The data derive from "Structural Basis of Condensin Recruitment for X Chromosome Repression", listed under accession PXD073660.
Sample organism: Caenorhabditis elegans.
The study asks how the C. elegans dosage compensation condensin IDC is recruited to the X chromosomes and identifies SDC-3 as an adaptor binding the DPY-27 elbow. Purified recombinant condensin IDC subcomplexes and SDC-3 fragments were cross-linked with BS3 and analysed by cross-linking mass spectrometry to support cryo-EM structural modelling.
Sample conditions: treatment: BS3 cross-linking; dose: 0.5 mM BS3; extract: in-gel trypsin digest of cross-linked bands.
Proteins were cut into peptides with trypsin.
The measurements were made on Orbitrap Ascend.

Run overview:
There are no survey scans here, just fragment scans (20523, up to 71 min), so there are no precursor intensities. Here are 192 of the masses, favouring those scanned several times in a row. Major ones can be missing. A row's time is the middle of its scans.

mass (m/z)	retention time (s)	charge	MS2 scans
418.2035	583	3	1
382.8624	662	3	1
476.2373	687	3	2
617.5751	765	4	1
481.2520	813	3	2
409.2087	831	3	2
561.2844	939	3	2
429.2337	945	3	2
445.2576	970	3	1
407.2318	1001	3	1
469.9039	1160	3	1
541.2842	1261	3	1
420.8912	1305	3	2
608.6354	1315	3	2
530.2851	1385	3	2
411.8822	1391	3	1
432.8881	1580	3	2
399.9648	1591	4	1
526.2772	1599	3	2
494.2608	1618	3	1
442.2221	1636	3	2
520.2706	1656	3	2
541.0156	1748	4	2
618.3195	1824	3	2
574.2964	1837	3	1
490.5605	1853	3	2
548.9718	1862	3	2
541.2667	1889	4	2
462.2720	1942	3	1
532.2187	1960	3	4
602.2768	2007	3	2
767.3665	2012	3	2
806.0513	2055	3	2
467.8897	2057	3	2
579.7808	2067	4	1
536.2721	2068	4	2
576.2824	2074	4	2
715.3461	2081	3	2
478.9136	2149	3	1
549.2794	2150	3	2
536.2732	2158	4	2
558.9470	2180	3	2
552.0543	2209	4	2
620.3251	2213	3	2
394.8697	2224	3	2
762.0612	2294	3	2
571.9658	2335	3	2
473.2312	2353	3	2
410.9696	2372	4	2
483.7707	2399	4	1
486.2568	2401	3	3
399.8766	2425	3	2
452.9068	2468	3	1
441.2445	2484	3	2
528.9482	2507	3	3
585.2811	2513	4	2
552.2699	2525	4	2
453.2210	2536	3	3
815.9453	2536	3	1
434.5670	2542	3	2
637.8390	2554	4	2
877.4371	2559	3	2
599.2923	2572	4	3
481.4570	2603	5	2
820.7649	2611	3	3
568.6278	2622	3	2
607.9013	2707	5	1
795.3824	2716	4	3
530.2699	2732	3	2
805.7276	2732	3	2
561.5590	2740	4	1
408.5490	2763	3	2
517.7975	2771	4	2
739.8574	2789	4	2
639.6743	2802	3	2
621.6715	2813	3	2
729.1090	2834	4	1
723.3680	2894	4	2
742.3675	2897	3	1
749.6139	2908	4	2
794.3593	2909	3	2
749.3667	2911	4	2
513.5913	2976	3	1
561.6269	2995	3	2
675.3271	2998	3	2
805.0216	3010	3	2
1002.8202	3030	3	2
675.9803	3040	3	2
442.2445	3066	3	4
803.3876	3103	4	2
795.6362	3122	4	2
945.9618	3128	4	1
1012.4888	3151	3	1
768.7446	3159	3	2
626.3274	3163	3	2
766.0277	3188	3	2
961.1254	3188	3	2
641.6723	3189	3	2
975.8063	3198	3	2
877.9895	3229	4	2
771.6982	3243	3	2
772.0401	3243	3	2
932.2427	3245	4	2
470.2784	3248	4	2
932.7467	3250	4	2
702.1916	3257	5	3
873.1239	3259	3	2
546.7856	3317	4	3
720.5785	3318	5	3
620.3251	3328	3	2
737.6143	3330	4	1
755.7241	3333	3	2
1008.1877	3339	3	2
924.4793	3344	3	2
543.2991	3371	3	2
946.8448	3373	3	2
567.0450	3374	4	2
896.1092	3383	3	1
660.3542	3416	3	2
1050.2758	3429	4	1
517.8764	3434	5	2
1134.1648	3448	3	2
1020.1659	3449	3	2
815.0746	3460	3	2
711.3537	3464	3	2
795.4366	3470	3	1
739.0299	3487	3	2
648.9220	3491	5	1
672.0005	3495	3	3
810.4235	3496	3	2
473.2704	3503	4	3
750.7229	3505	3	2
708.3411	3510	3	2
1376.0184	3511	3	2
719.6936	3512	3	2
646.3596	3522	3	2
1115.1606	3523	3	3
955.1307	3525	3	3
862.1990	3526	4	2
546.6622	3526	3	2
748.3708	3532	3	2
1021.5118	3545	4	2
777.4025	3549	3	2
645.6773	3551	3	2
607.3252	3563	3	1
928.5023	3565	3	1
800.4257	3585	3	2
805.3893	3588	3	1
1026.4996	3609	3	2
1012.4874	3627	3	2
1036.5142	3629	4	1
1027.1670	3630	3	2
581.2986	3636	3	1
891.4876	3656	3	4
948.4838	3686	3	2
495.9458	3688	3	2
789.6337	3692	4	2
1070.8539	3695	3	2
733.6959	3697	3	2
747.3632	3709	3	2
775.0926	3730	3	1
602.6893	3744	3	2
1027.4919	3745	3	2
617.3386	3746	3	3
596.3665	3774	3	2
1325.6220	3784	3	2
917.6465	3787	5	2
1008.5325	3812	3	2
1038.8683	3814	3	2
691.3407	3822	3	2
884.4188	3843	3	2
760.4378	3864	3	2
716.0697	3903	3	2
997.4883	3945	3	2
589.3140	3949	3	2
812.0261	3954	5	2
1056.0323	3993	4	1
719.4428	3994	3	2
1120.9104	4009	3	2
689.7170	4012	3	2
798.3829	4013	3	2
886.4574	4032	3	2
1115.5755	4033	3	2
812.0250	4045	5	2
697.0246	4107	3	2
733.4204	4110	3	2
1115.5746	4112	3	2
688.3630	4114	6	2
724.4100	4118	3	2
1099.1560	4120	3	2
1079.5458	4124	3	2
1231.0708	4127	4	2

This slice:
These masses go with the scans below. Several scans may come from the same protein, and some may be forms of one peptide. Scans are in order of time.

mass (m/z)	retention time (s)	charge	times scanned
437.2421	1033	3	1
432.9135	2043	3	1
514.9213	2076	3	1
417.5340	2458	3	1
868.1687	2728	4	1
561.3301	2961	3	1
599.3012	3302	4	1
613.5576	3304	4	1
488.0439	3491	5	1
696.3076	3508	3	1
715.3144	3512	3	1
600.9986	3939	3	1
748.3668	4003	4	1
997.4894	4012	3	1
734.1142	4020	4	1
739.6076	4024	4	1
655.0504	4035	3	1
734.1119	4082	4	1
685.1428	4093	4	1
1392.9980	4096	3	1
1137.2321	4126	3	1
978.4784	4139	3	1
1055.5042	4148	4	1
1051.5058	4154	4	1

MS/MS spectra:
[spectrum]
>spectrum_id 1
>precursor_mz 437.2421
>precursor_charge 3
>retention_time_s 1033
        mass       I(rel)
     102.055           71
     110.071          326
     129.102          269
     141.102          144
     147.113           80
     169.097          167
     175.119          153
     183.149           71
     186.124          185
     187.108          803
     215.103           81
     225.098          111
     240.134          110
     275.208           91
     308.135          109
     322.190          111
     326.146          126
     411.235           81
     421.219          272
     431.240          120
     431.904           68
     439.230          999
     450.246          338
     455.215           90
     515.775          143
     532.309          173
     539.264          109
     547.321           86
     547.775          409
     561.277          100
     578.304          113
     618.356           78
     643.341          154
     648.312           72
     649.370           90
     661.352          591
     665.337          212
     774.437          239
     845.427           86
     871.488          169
Likeliest peptide: HSTLPLEEQKK, 99%
From: Condensin complex subunit capg-1 (capg-1, G5EFJ4)
Marked peaks: 439.230 b4+; 661.352 y5+; 110.071 imm. H; 421.219 b4-H2O+; 129.102 y1-H2O+; 774.437 y6+; 532.309 y4+; 871.488 y7+; 643.341 y5-H2O+; 326.146 b3+; 431.240 precursor-H2O+++; 225.098 b2+; 308.135 b3-H2O+; 275.208 y2+; 649.370 b6+; 411.235 a4+; 147.113 y1+; 102.055 imm. E

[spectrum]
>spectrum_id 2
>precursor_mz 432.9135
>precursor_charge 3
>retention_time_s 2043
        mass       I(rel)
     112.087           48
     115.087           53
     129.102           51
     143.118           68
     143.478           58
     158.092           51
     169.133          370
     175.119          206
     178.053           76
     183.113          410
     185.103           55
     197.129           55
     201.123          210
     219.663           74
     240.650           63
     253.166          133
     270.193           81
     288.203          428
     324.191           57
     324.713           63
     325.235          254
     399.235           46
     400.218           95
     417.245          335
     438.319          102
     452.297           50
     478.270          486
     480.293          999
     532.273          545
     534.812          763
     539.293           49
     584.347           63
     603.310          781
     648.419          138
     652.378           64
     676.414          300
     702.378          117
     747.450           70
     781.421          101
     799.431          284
Likeliest peptide: EVIRDK[Carboxymethyl]TLHK, 30%; alternatively RLASSRAHELR picked at isotope +1, 30%; alternatively EVIRDKTLHK[Carboxymethyl], 5%; alternatively something unlisted, 35%
From: Nonsense-mediated mRNA decay factor SMG9 (smg-9, Q9XWJ1), if the peptide is right
Marked peaks for the leading candidate: 480.293 b4-H2O+; 534.812 y8++; 478.270 y7++; 799.431 b6+; 201.123 a2+; 781.421 b6-H2O+; 400.218 b6++; 584.347 y9++; 240.650 b4-H2O++; 324.191 b3-H2O+; 129.102 y1-H2O+; 112.087 imm. R-NH3

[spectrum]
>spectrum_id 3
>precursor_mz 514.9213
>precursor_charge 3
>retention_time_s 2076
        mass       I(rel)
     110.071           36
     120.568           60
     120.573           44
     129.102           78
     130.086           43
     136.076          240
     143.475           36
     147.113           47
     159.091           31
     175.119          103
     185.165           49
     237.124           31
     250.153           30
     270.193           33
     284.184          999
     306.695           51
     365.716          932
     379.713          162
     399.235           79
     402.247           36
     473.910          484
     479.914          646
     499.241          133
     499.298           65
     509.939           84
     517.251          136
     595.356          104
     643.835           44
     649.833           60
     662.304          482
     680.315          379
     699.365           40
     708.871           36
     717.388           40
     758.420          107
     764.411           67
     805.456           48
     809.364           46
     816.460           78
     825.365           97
Likeliest peptide: none found

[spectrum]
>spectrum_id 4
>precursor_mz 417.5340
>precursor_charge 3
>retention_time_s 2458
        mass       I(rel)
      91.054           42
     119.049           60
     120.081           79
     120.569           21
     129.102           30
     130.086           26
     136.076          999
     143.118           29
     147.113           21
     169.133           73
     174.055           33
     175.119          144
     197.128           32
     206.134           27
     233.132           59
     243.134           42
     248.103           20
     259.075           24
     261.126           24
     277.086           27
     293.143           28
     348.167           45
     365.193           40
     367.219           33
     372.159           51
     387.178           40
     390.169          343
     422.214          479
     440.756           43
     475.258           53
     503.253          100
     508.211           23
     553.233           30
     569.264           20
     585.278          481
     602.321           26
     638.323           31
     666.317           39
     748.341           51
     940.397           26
Likeliest peptide: M[Oxidation]IEYLHDWK, 60%; alternatively something unlisted, 40%
From: Glycosyltransferase (CELE_ZK105.3, Q965Z8), if the peptide is right
Marked peaks: 136.076 imm. Y; 585.278 y4+; 422.214 y6-H2O++; 390.169 b3+; 233.132 a2+; 372.159 b3-H2O+; 243.134 internal-IE; 666.317 b5+; 197.128 b2-CH4SO+; 638.323 a5+; 129.102 y1-H2O+; 553.233 b4+; 293.143 y4++; 602.321 b5-CH4SO+; 130.086 y1-NH3+; 261.126 b2+; 147.113 y1+

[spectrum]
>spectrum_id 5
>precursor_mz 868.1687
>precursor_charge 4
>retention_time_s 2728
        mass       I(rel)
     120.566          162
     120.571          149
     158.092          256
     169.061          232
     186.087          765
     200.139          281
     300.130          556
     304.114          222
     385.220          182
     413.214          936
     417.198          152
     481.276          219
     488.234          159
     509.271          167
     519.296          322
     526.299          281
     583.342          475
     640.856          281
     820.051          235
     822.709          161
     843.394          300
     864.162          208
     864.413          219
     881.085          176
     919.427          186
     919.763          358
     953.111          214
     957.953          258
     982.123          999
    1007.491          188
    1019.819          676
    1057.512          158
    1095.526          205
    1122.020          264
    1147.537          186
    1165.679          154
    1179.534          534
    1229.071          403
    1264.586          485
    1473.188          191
Likeliest peptide: NANLISTDIAVDNDVNM[Oxidation]EEDDKPGPSRPATVR, 99%
From: Condensin complex subunit capg-1 (capg-1, G5EFJ4)
Marked peaks: 982.123 y27+++; 413.214 b4+; 186.087 b2+; 1019.819 y28+++; 300.130 b3+; 1179.534 y21++; 1264.586 y23++; 583.342 y11++; 1229.071 y22++; 919.763 y25+++ isotope; 519.296 y10++; 843.394 y23+++; 526.299 b5+; 640.856 y12++; 1122.020 y20++; 957.953 y17++; 158.092 a2+; 169.061 b2-NH3+; 304.114 internal-STD; 953.111 y26+++; 1095.526 y30+++; 1007.491 y18++; 919.427 y25+++; 1147.537 y21-CH4SO++; 385.220 y7-NH3++; 881.085 y24+++; 509.271 b5-NH3+; 1057.512 y29+++; 1165.679 y11+; 417.198 internal-ISTD

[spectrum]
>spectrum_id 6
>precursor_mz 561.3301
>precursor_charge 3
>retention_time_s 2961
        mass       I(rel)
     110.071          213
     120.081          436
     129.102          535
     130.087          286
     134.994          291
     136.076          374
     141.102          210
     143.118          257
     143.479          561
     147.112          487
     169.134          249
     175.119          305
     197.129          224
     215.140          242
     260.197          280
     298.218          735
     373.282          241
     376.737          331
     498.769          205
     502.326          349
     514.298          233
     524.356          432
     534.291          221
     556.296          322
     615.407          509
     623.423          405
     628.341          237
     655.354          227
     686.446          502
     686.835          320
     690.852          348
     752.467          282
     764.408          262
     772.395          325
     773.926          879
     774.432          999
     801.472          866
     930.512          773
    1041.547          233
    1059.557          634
Likeliest peptide: [Carbamidomethyl]-KKPLVEEDALEILK, 55%; alternatively KK[Carbamidomethyl]PLVEEDALEILK, 15%; alternatively something unlisted, 30%
The peaks do not settle the modification site.
From: Condensin complex subunit capg-1 (capg-1, G5EFJ4), if the peptide is right
Marked peaks for the leading candidate: 801.472 y7+; 930.512 y8+; 1059.557 y9+; 129.102 y1-H2O+; 615.407 y5+; 686.446 y6+; 147.112 y1+; 524.356 b4+; 623.423 b5+; 502.326 y4+; 376.737 b6++; 130.087 y1-NH3+; 752.467 b6+; 260.197 y2+; 373.282 y3+; 1041.547 y9-H2O+; 655.354 b11++; 534.291 b9++; 498.769 b8++

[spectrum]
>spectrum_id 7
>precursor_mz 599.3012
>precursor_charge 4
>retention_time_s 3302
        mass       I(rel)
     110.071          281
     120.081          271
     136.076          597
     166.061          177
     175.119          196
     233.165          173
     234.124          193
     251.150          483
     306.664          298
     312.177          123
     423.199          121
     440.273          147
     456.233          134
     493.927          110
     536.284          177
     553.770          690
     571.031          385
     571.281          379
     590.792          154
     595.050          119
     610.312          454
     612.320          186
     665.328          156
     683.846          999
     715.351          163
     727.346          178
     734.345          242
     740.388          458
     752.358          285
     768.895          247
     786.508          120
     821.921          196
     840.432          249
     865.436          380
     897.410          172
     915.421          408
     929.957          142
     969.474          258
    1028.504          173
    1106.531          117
Likeliest peptide: IHGDLESYIFLHELDGDKHR, 99%
From: Condensin complex subunit capg-1 (capg-1, G5EFJ4)
Marked peaks: 683.846 y11++; 553.770 y9++; 136.076 imm. Y; 251.150 b2+; 740.388 y12++; 610.312 y10++; 915.421 b8+; 571.031 y19++++; 865.436 y14++; 571.281 y19++++ isotope; 306.664 y5++; 752.358 b7+; 110.071 imm. H; 120.081 imm. F; 969.474 y8+; 840.432 y7+; 734.345 b7-H2O+; 175.119 y1+; 821.921 y13++; 612.320 y5+; 727.346 y6+; 536.284 b5+; 1028.504 b9+; 897.410 b8-H2O+; 715.351 y18+++; 665.328 b6+; 440.273 y3+; 929.957 y15++; 456.233 y11+++; 312.177 y2+; 423.199 b4+; 595.050 precursor-NH3++++; 1106.531 y9+; 493.927 y12+++

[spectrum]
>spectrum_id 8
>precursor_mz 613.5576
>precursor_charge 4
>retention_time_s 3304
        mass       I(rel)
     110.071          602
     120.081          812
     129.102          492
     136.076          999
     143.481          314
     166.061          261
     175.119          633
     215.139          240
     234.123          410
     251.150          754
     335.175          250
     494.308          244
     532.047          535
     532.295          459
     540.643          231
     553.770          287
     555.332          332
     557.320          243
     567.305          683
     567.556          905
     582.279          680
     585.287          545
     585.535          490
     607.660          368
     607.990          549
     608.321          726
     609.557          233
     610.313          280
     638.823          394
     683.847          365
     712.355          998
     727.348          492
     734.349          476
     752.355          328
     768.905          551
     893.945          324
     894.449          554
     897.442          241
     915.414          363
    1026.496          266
Likeliest peptide: IHGDLESYIFLHELDGDK[Carbamidomethyl]HR, 30%; alternatively IHGDLESYIFLHELDGDKH[Carbamidomethyl]R, 25%; alternatively IHGDLESYIFLHELDGD[Carbamidomethyl]KHR, 10%; alternatively something unlisted, 35%
The peaks do not settle the modification site.
From: Condensin complex subunit capg-1 (capg-1, G5EFJ4), if the peptide is right
Marked peaks for the leading candidate: 136.076 imm. Y; 712.355 y11++; 120.081 imm. F; 251.150 b2+; 582.279 y9++; 175.119 y1+; 110.071 imm. H; 894.449 y14++ isotope; 768.905 y12++; 585.287 y19++++; 585.535 y19++++ isotope; 734.349 y18+++; 638.823 y10++; 915.414 b8+; 752.355 b7+; 893.945 y14++; 1026.496 y8+; 335.175 y5++; 897.442 y7+

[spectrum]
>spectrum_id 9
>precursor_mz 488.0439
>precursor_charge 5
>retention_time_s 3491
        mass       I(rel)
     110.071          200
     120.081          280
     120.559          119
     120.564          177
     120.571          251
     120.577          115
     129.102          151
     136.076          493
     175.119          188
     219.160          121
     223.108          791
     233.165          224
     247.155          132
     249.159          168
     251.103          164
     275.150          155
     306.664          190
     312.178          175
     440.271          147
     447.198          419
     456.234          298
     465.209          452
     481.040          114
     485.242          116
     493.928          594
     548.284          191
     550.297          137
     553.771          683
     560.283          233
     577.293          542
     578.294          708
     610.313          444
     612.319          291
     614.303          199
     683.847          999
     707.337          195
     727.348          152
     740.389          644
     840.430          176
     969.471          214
Relative to scan 7, this peptide measures about 42.01 Da heavier. Recurring here: that scan's y7+, y8+, y9++, y10++, y11++, y11+++, y12++ and y12+++. Shifted by that mass: that scan's b4+ to 465.209, b5+ to 578.294, b6+ to 707.337.
Likeliest peptide: [Acetyl]-IHGDLESYIFLHELDGDKHR, 90%
From: Condensin complex subunit capg-1 (capg-1, G5EFJ4)
Marked peaks: 683.847 y11++; 223.108 internal-SY-CO; 578.294 b5+; 553.771 y9++; 740.389 y12++; 493.928 y12+++; 577.293 y14+++; 136.076 imm. Y; 465.209 b4+; 610.313 y10++; 447.198 b4-H2O+; 456.234 y11+++; 612.319 y5+; 120.081 imm. F; 560.283 b5-H2O+; 969.471 y8+; 110.071 imm. H; 707.337 b6+; 548.284 y13+++; 306.664 y5++; 175.119 y1+; 840.430 y7+; 312.178 y2+; 251.103 internal-SY; 275.150 b2-H2O+; 727.348 y6+; 440.271 y3+; 550.297 a5+; 485.242 y8++

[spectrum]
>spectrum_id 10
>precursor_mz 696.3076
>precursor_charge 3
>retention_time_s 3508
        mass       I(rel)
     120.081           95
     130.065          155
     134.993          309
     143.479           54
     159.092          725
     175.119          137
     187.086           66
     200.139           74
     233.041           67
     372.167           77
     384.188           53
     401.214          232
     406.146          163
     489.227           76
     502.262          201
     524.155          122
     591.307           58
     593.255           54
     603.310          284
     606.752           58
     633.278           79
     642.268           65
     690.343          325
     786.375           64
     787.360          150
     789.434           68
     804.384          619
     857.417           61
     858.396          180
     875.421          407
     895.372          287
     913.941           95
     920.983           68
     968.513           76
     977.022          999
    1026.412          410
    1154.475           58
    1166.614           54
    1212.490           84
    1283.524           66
Likeliest peptide: SFHNFFDMWANSTTPER, 99%
From: Condensin complex subunit capg-1 (capg-1, G5EFJ4)
Marked peaks: 159.092 imm. W; 804.384 y7+; 1026.412 b8+; 875.421 y8+; 690.343 y6+; 895.372 b7+; 603.310 y5+; 401.214 y3+; 502.262 y4+; 858.396 y8-NH3+; 787.360 y7-NH3+; 175.119 y1+; 120.081 imm. F; 1212.490 b9+; 633.278 b5+; 372.167 b3+; 1283.524 b10+; 642.268 b10++; 786.375 y7-H2O+; 857.417 y8-H2O+; 606.752 b9++; 384.188 y3-NH3+

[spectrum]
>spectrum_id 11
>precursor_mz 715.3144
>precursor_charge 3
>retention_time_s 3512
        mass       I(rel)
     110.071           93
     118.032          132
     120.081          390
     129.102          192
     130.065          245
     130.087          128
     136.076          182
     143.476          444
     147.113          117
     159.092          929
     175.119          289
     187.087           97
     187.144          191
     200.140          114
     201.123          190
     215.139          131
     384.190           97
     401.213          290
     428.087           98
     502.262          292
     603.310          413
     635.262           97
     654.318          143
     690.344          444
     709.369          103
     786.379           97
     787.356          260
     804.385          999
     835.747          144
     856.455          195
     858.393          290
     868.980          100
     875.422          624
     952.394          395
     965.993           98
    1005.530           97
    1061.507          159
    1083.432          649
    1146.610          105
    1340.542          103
Likeliest peptide: SFHNFFD[Carbamidomethyl]MWANSTTPER, 45%; alternatively SFH[Carbamidomethyl]NFFDMWANSTTPER, 15%; alternatively something unlisted, 40%
The peaks do not settle the modification site.
From: Condensin complex subunit capg-1 (capg-1, G5EFJ4), if the peptide is right
Marked peaks for the leading candidate: 804.385 y7+; 159.092 imm. W; 1083.432 b8+; 875.422 y8+; 690.344 y6+; 603.310 y5+; 952.394 b7+; 120.081 imm. F; 502.262 y4+; 401.213 y3+; 858.393 y8-NH3+; 175.119 y1+; 787.356 y7-NH3+; 1061.507 y9+; 1340.542 b10+; 786.379 y7-H2O+; 384.190 y3-NH3+; 635.262 b9++; 110.071 imm. H

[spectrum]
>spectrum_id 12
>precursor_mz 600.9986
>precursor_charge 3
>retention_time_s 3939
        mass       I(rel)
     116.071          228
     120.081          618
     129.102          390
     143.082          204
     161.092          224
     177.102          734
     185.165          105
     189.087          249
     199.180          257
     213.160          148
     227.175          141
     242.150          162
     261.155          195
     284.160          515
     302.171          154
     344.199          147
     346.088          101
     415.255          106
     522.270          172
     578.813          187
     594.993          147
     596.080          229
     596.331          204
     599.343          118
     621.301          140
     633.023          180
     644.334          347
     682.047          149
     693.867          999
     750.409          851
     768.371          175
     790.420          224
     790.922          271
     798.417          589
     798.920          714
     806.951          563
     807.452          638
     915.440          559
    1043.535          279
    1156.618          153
Likeliest peptide: STIIVMLKFFC[Carbamidomethyl]SINK, 99%
From: Condensin complex subunit capg-1 (capg-1, G5EFJ4)
Marked peaks: 693.867 y11++; 750.409 y12++; 807.452 y13++ isotope; 120.081 imm. F; 806.951 y13++; 915.440 y7+; 284.160 b3-H2O+; 129.102 y1-H2O+; 644.334 y10++; 1043.535 y8+; 199.180 internal-II-CO; 189.087 b2+; 161.092 a2+; 261.155 y2+; 578.813 y9++; 768.371 y6+; 522.270 y8++; 302.171 b3+; 1156.618 y9+; 213.160 internal-IV; 594.993 precursor-H2O+++; 344.199 internal-IVM; 227.175 internal-II; 621.301 y5+; 415.255 b4+; 185.165 internal-IV-CO

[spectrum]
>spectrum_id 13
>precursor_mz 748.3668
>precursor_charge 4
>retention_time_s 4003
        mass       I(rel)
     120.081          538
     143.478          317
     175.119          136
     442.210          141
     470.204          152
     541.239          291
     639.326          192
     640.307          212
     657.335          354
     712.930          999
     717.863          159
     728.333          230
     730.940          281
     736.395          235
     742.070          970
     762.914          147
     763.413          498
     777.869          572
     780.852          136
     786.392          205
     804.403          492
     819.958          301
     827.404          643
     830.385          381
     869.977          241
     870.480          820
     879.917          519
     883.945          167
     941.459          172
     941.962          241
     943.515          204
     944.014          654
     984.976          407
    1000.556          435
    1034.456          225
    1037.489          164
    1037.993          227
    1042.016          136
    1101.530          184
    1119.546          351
Likeliest peptide: QPNFAVFLSDIVVNAH[Carbamidomethyl]VSGEC[Carbamidomethyl]ETMLR, 15%; alternatively QPNFAVFLSDIVVNAHVSGE[Carbamidomethyl]C[Carbamidomethyl]ETMLR, 10%; alternatively QPNFAVFLSDIVVNAHVSGEC[Carbamidomethyl]E[Carbamidomethyl]TMLR, 10%; alternatively something unlisted, 65%
The peaks do not settle the modification site.
From: Condensin complex subunit capg-1 (capg-1, G5EFJ4), if the peptide is right
Marked peaks for the leading candidate: 120.081 imm. F; 879.917 y15++; 804.403 b7+; 984.976 y17-H2O++; 830.385 y14++; 657.335 b6+; 1119.546 b10+; 541.239 b5-NH3+; 1037.993 y18++ isotope; 640.307 b6-NH3+; 786.392 b7-H2O+; 639.326 b6-H2O+; 1101.530 b10-H2O+; 1037.489 y18++; 470.204 b4-NH3+; 175.119 y1+; 780.852 y13++

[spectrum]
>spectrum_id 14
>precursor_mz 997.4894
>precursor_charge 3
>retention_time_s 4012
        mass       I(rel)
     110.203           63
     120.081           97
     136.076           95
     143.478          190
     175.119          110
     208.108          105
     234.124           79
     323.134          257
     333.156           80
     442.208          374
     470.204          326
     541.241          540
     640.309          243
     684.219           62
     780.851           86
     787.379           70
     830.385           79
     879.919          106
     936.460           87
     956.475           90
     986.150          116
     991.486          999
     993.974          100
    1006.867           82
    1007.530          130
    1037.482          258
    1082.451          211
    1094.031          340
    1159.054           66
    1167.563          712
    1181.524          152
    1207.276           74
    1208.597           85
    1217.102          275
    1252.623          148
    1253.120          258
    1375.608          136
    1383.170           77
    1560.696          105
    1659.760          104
Likeliest peptide: QPNFAVFLSDIVVNAH[Carbamidomethyl]VSGEC[Carbamidomethyl]ETMLR, 90%
From: Condensin complex subunit capg-1 (capg-1, G5EFJ4)
Marked peaks: 991.486 precursor-H2O+++; 1167.563 y20++; 541.241 b5-NH3+; 1094.031 y19++; 470.204 b4-NH3+; 1217.102 y21++; 1037.482 y18++; 1253.120 y22++ isotope; 323.134 b3-NH3+; 640.309 b6-NH3+; 1082.451 y9+; 1181.524 y10+; 1252.623 y22++; 1375.608 y11+; 175.119 y1+; 879.919 y15++; 208.108 b2-H2O+; 1560.696 y13+; 1659.760 y14+; 993.974 y17++; 120.081 imm. F; 936.460 y16++; 780.851 y13++; 1208.597 y21-NH3++; 333.156 internal-NFA; 830.385 y14++; 1383.170 y24++; 787.379 b7-NH3+; 1159.054 y20-NH3++

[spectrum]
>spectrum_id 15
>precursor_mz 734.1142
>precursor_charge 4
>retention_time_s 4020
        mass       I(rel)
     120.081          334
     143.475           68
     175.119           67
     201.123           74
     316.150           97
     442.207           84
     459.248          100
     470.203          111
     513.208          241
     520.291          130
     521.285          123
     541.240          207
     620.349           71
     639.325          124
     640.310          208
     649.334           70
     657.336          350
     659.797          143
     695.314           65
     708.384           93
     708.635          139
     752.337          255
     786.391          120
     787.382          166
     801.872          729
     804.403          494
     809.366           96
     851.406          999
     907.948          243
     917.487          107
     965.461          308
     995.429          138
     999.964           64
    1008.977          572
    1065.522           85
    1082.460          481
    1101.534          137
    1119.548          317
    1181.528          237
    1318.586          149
Compared with scan 14, the neutral mass is about 57.02 Da lighter. Recurring here: that scan's y1+, y9+ and y10+. Shifted by that mass, divided by the ion's charge: scan 14's y11+ to 1318.586, y13++ to 752.337, y14++ to 801.872, y15++ to 851.406, y16++ to 907.948.
Likeliest peptide: QPNFAVFLSDIVVNAHVSGEC[Carbamidomethyl]ETMLR, 99%
From: Condensin complex subunit capg-1 (capg-1, G5EFJ4)
Marked peaks: 851.406 y15++; 801.872 y14++; 1008.977 y18++; 804.403 b7+; 1082.460 y9+; 657.336 b6+; 120.081 imm. F; 1119.548 b10+; 965.461 y17++; 752.337 y13++; 907.948 y16++; 1181.528 y10+; 640.310 b6-NH3+; 541.240 b5-NH3+; 787.382 b7-NH3+; 1318.586 y11+; 659.797 y11++; 995.429 y8+; 1101.534 b10-H2O+; 520.291 y4+; 639.325 b6-H2O+; 786.391 b7-H2O+; 470.203 b4-NH3+; 917.487 b8+; 316.150 internal-LSD; 809.366 y6+; 1065.522 y19++; 201.123 internal-LS; 649.334 y5+; 175.119 y1+; 695.314 y12++; 999.964 y18-H2O++

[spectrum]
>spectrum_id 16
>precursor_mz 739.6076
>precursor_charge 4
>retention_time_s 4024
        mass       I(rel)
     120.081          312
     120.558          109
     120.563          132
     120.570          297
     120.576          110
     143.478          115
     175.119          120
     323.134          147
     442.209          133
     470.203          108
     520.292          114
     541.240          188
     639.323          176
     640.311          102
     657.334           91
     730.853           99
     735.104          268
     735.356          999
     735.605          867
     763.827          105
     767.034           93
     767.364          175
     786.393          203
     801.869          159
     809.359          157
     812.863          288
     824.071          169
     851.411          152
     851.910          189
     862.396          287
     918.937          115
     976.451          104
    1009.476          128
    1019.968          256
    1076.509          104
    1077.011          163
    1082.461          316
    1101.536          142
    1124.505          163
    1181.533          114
Likeliest peptide: QPNFAVFLSDIVVNAHVSGEC[Carbamidomethyl]ETMLR with a sodium ion in place of a proton (+21.982 Da) (unlocalised), 40%; alternatively something unlisted, 60%
From: Condensin complex subunit capg-1 (capg-1, G5EFJ4), if the peptide is right
Marked peaks: 735.356 precursor-NH3++++; 735.605 precursor-NH3++++ isotope; 1082.461 y9+; 120.081 imm. F; 735.104 precursor-H2O++++; 1019.968 y18++; 786.393 b7-H2O+; 851.910 y15++ isotope; 541.240 b5-NH3+; 639.323 b6-H2O+; 767.364 y20+++ isotope; 1124.505 b10-NH3+; 1077.011 y19++ isotope; 801.869 y14++; 809.359 y6+; 851.411 y15++; 323.134 b3-NH3+; 175.119 y1+; 520.292 y4+; 1181.533 y10+; 470.203 b4-NH3+; 1076.509 y19++; 976.451 y17++; 640.311 b6-NH3+; 767.034 y20+++; 657.334 b6+

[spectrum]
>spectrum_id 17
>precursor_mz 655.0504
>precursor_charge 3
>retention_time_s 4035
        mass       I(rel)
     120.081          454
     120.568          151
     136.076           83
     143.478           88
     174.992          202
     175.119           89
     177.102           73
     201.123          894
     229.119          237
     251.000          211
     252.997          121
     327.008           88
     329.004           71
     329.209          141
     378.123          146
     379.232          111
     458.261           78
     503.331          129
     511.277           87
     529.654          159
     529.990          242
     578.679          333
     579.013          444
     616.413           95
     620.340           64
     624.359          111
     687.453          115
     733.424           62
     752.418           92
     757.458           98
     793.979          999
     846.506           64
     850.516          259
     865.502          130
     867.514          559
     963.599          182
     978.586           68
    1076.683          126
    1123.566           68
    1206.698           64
Likeliest peptide: unassigned

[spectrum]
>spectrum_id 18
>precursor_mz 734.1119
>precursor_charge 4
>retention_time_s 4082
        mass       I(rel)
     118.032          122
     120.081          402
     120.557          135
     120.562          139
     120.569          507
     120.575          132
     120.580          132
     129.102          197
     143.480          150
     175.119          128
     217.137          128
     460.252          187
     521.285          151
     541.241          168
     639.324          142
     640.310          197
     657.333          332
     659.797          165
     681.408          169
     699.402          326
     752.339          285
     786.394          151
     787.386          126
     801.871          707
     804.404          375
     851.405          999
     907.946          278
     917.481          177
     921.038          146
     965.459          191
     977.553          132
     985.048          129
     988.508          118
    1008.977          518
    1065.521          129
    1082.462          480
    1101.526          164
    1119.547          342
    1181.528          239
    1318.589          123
The same precursor as scan 15. Shared peaks include scan 15's y11++, y13++, y14++, y15++, y16++, y17++, y18++ and y19++.
Likeliest peptide: QPNFAVFLSDIVVNAHVSGEC[Carbamidomethyl]ETMLR, 90%
From: Condensin complex subunit capg-1 (capg-1, G5EFJ4)
Marked peaks: 851.405 y15++; 801.871 y14++; 1008.977 y18++; 1082.462 y9+; 120.081 imm. F; 804.404 b7+; 1119.547 b10+; 657.333 b6+; 752.339 y13++; 907.946 y16++; 1181.528 y10+; 640.310 b6-NH3+; 965.459 y17++; 917.481 b8+; 541.241 b5-NH3+; 659.797 y11++; 1101.526 b10-H2O+; 786.394 b7-H2O+; 639.324 b6-H2O+; 1065.521 y19++; 175.119 y1+; 1318.589 y11+

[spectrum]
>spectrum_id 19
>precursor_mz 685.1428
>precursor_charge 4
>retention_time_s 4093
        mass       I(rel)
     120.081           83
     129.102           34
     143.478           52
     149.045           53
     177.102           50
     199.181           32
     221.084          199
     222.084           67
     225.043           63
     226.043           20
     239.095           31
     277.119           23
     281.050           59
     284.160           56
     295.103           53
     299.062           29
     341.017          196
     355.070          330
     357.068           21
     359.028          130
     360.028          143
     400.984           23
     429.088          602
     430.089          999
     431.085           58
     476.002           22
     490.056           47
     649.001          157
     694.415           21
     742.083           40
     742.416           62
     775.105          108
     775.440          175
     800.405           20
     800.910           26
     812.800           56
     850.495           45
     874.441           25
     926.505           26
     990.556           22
Likeliest peptide: STIIVMLKFFC[Carbamidomethyl]SINKNNQLLLIK, 90%
From: Condensin complex subunit capg-1 (capg-1, G5EFJ4)
Marked peaks: 775.440 y19+++ isotope; 775.105 y19+++; 120.081 imm. F; 742.416 y18+++ isotope; 812.800 y20+++; 284.160 b3-H2O+; 850.495 y21+++; 742.083 y18+++; 129.102 y1-H2O+; 926.505 y15++; 990.556 y16++

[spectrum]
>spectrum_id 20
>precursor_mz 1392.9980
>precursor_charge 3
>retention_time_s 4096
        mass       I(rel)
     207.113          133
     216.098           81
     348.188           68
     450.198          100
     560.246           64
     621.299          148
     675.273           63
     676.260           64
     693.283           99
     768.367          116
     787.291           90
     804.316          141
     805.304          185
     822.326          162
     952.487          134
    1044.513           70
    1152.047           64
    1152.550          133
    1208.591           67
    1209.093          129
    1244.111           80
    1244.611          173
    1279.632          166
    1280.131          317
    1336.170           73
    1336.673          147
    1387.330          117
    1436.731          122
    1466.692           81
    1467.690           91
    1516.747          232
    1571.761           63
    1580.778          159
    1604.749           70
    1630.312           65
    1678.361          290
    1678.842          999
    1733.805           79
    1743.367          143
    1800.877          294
Likeliest peptide: SFNTQDEPVQC[Carbamidomethyl]SLIAALTDIQIEHGDQVDALFSWNSK, 90%
From: Condensin complex subunit capg-1 (capg-1, G5EFJ4)
Marked peaks: 1280.131 y23++ isotope; 805.304 b7-NH3+; 1244.611 y22++ isotope; 1279.632 y23++; 822.326 b7+; 621.299 y5+; 1336.673 y24++ isotope; 804.316 b7-H2O+; 952.487 y8+; 1152.550 y20++ isotope; 207.113 a2+; 1209.093 y21++ isotope; 1387.330 precursor-NH3+++; 768.367 y6+; 450.198 b4+; 693.283 b6+; 1467.690 y13+ isotope; 1466.692 y13+; 216.098 internal-NT; 1244.111 y22++; 1336.170 y24++; 1604.749 b29-NH3++; 348.188 y3+; 1208.591 y21++; 676.260 b6-NH3+; 560.246 b5-H2O+; 1152.047 y20++; 675.273 b6-H2O+; 1571.761 y28-NH3++

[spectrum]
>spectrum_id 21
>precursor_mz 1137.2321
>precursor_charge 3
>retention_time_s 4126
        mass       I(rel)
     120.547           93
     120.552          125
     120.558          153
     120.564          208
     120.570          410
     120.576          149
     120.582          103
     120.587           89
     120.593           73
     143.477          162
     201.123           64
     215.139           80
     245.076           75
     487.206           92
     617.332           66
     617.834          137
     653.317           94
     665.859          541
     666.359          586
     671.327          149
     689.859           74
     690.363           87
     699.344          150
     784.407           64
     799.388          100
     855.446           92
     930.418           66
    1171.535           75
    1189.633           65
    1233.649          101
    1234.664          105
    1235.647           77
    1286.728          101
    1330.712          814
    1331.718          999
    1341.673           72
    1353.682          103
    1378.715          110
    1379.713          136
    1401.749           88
Likeliest peptide: unassigned

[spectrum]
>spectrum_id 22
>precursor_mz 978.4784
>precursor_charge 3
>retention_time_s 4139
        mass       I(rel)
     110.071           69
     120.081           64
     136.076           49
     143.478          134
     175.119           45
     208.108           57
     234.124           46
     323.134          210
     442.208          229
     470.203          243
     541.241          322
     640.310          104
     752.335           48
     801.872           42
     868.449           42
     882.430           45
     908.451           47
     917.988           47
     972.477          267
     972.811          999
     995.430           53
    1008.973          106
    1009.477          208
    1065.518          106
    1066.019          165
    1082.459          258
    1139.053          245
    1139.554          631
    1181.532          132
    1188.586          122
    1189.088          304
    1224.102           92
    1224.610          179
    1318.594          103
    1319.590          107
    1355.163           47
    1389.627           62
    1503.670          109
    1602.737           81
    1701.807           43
Same neutral mass as scan 18, at another charge. Recurring here: scan 18's y1+, y9+, y10+, y11+, y13++, y14++, y18++ and y19++.
Likeliest peptide: QPNFAVFLSDIVVNAHVSGEC[Carbamidomethyl]ETMLR, 99%
From: Condensin complex subunit capg-1 (capg-1, G5EFJ4)
Marked peaks: 972.811 precursor-NH3+++; 1139.554 y20++ isotope; 541.241 b5-NH3+; 1189.088 y21++ isotope; 972.477 precursor-H2O+++; 1082.459 y9+; 1139.053 y20++; 470.203 b4-NH3+; 323.134 b3-NH3+; 1009.477 y18++ isotope; 1224.610 y22++ isotope; 1066.019 y19++ isotope; 1181.532 y10+; 1188.586 y21++; 1503.670 y13+; 1319.590 y11+ isotope; 1065.518 y19++; 1008.973 y18++; 640.310 b6-NH3+; 1318.594 y11+; 1224.102 y22++; 1602.737 y14+; 110.071 imm. H; 120.081 imm. F; 1389.627 y12+; 208.108 b2-H2O+; 995.430 y8+; 752.335 y13++; 175.119 y1+; 1701.807 y15+; 868.449 b16-NH3++; 801.872 y14++

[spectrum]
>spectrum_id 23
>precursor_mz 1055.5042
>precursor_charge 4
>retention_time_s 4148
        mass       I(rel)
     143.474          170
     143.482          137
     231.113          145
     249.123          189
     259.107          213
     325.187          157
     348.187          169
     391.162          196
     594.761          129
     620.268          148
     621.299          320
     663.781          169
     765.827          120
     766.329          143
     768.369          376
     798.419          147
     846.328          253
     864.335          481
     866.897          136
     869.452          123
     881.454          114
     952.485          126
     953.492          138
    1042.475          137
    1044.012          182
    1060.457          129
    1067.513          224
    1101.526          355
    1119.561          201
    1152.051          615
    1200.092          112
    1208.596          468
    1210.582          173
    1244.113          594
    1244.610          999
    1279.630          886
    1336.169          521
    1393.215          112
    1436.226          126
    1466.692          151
Against scan 20, the neutral mass is about 42.02 Da heavier. The peaks in common include that scan's y6+, y8+, y13+, y20++, y21++, y22++, y23++ and y24++. Moved by the same mass: that scan's b7+ to 864.335.
Likeliest peptide: [Acetyl]-SFNTQDEPVQC[Carbamidomethyl]SLIAALTDIQIEHGDQVDALFSWNSK, 90%
From: Condensin complex subunit capg-1 (capg-1, G5EFJ4)
Marked peaks: 1244.610 y22++ isotope; 1279.630 y23++; 1152.051 y20++; 1244.113 y22++; 1336.169 y24++; 864.335 b7+; 1208.596 y21++; 768.369 y6+; 1101.526 y19++; 621.299 y5+; 846.328 b7-H2O+; 1067.513 y9+; 259.107 b2-H2O+; 391.162 b3+; 249.123 a2+; 1044.012 y18++; 348.187 y3+; 325.187 internal-PVQ; 1466.692 y13+; 620.268 b5+; 953.492 y8+ isotope; 866.897 y15++; 1060.457 b9+; 1436.226 y26++; 952.485 y8+; 881.454 y7+

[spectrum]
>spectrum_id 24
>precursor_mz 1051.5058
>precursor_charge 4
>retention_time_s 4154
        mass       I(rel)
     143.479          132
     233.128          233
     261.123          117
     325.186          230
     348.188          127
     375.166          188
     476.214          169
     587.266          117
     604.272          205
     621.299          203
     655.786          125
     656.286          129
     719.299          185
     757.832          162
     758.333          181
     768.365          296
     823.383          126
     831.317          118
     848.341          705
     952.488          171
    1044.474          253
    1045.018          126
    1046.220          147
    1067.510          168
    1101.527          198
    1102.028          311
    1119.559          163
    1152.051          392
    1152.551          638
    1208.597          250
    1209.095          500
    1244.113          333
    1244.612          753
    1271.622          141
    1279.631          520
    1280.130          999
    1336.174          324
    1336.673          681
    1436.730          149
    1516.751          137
Against scan 20, the neutral mass is about 26.02 Da heavier. Shared peaks include that scan's y5+, y6+, y8+, y20++, y21++, y22++, y23++ and y24++. Shifted by that mass: scan 20's b4+ to 476.214, b6+ to 719.299, b7+ to 848.341.
Likeliest peptide: [Delta:H(2)C(2)]-SFNTQDEPVQC[Carbamidomethyl]SLIAALTDIQIEHGDQVDALFSWNSK, 85%; alternatively something unlisted, 15%
From: Condensin complex subunit capg-1 (capg-1, G5EFJ4)
Marked peaks: 1280.130 y23++ isotope; 1244.612 y22++ isotope; 848.341 b7+; 1336.673 y24++ isotope; 1152.551 y20++ isotope; 1279.631 y23++; 1209.095 y21++ isotope; 1152.051 y20++; 1244.113 y22++; 1336.174 y24++; 1102.028 y19++ isotope; 768.365 y6+; 1208.597 y21++; 233.128 a2+; 325.186 internal-PVQ; 604.272 b5+; 621.299 y5+; 1101.527 y19++; 375.166 b3+; 719.299 b6+; 952.488 y8+; 476.214 b4+; 1067.510 y9+; 348.188 y3+; 831.317 b7-NH3+; 261.123 b2+

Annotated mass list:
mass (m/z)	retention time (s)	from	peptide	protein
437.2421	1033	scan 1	HSTLPLEEQKK	capg-1
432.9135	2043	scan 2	EVIRDK[Carboxymethyl]TLHK (only a guess)	smg-9, if the peptide is right
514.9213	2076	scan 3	unassigned	-
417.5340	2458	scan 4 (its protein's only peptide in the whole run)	M[Oxidation]IEYLHDWK (uncertain)	Glycosyltransferase (Q965Z8), if the peptide is right (rests on one peptide)
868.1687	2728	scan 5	NANLISTDIAVDNDVNM[Oxidation]EEDDKPGPSRPATVR	capg-1
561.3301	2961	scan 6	[Carbamidomethyl]-KKPLVEEDALEILK (uncertain)	capg-1, if the peptide is right
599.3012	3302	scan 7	IHGDLESYIFLHELDGDKHR	capg-1
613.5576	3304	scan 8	IHGDLESYIFLHELDGDK[Carbamidomethyl]HR (only a guess)	capg-1, if the peptide is right
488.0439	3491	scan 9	[Acetyl]-IHGDLESYIFLHELDGDKHR	capg-1
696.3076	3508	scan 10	SFHNFFDMWANSTTPER	capg-1
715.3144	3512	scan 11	SFHNFFD[Carbamidomethyl]MWANSTTPER (only a guess)	capg-1, if the peptide is right
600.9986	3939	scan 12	STIIVMLKFFC[Carbamidomethyl]SINK	capg-1
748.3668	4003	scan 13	QPNFAVFLSDIVVNAH[Carbamidomethyl]VSGEC[Carbamidomethyl]ETMLR (only a guess)	capg-1, if the peptide is right
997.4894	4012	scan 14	QPNFAVFLSDIVVNAH[Carbamidomethyl]VSGEC[Carbamidomethyl]ETMLR	capg-1
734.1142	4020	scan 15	QPNFAVFLSDIVVNAHVSGEC[Carbamidomethyl]ETMLR	capg-1
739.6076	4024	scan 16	QPNFAVFLSDIVVNAHVSGEC[Carbamidomethyl]ETMLR with a sodium ion in place of a proton (+21.982 Da) (unlocalised) (only a guess)	capg-1, if the peptide is right
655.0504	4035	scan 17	unassigned	-
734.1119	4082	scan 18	QPNFAVFLSDIVVNAHVSGEC[Carbamidomethyl]ETMLR	capg-1
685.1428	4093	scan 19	STIIVMLKFFC[Carbamidomethyl]SINKNNQLLLIK	capg-1
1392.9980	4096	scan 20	SFNTQDEPVQC[Carbamidomethyl]SLIAALTDIQIEHGDQVDALFSWNSK	capg-1
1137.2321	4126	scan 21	unassigned	-
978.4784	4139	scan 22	QPNFAVFLSDIVVNAHVSGEC[Carbamidomethyl]ETMLR	capg-1
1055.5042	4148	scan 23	[Acetyl]-SFNTQDEPVQC[Carbamidomethyl]SLIAALTDIQIEHGDQVDALFSWNSK	capg-1
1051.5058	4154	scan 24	[Delta:H(2)C(2)]-SFNTQDEPVQC[Carbamidomethyl]SLIAALTDIQIEHGDQVDALFSWNSK	capg-1

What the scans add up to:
- Scans 1, 5, 7, 9, 10, 12, 14, 15, 18, 19, 20, 22, 23 and 24: 8 peptides of Condensin complex subunit capg-1 (capg-1, G5EFJ4). These scans cover residues 762-824, 870-909, 934-944, 992-1011 and 1055-1086 of its 1153 residues. Scans 6, 8, 11, 13 and 16 may belong here too.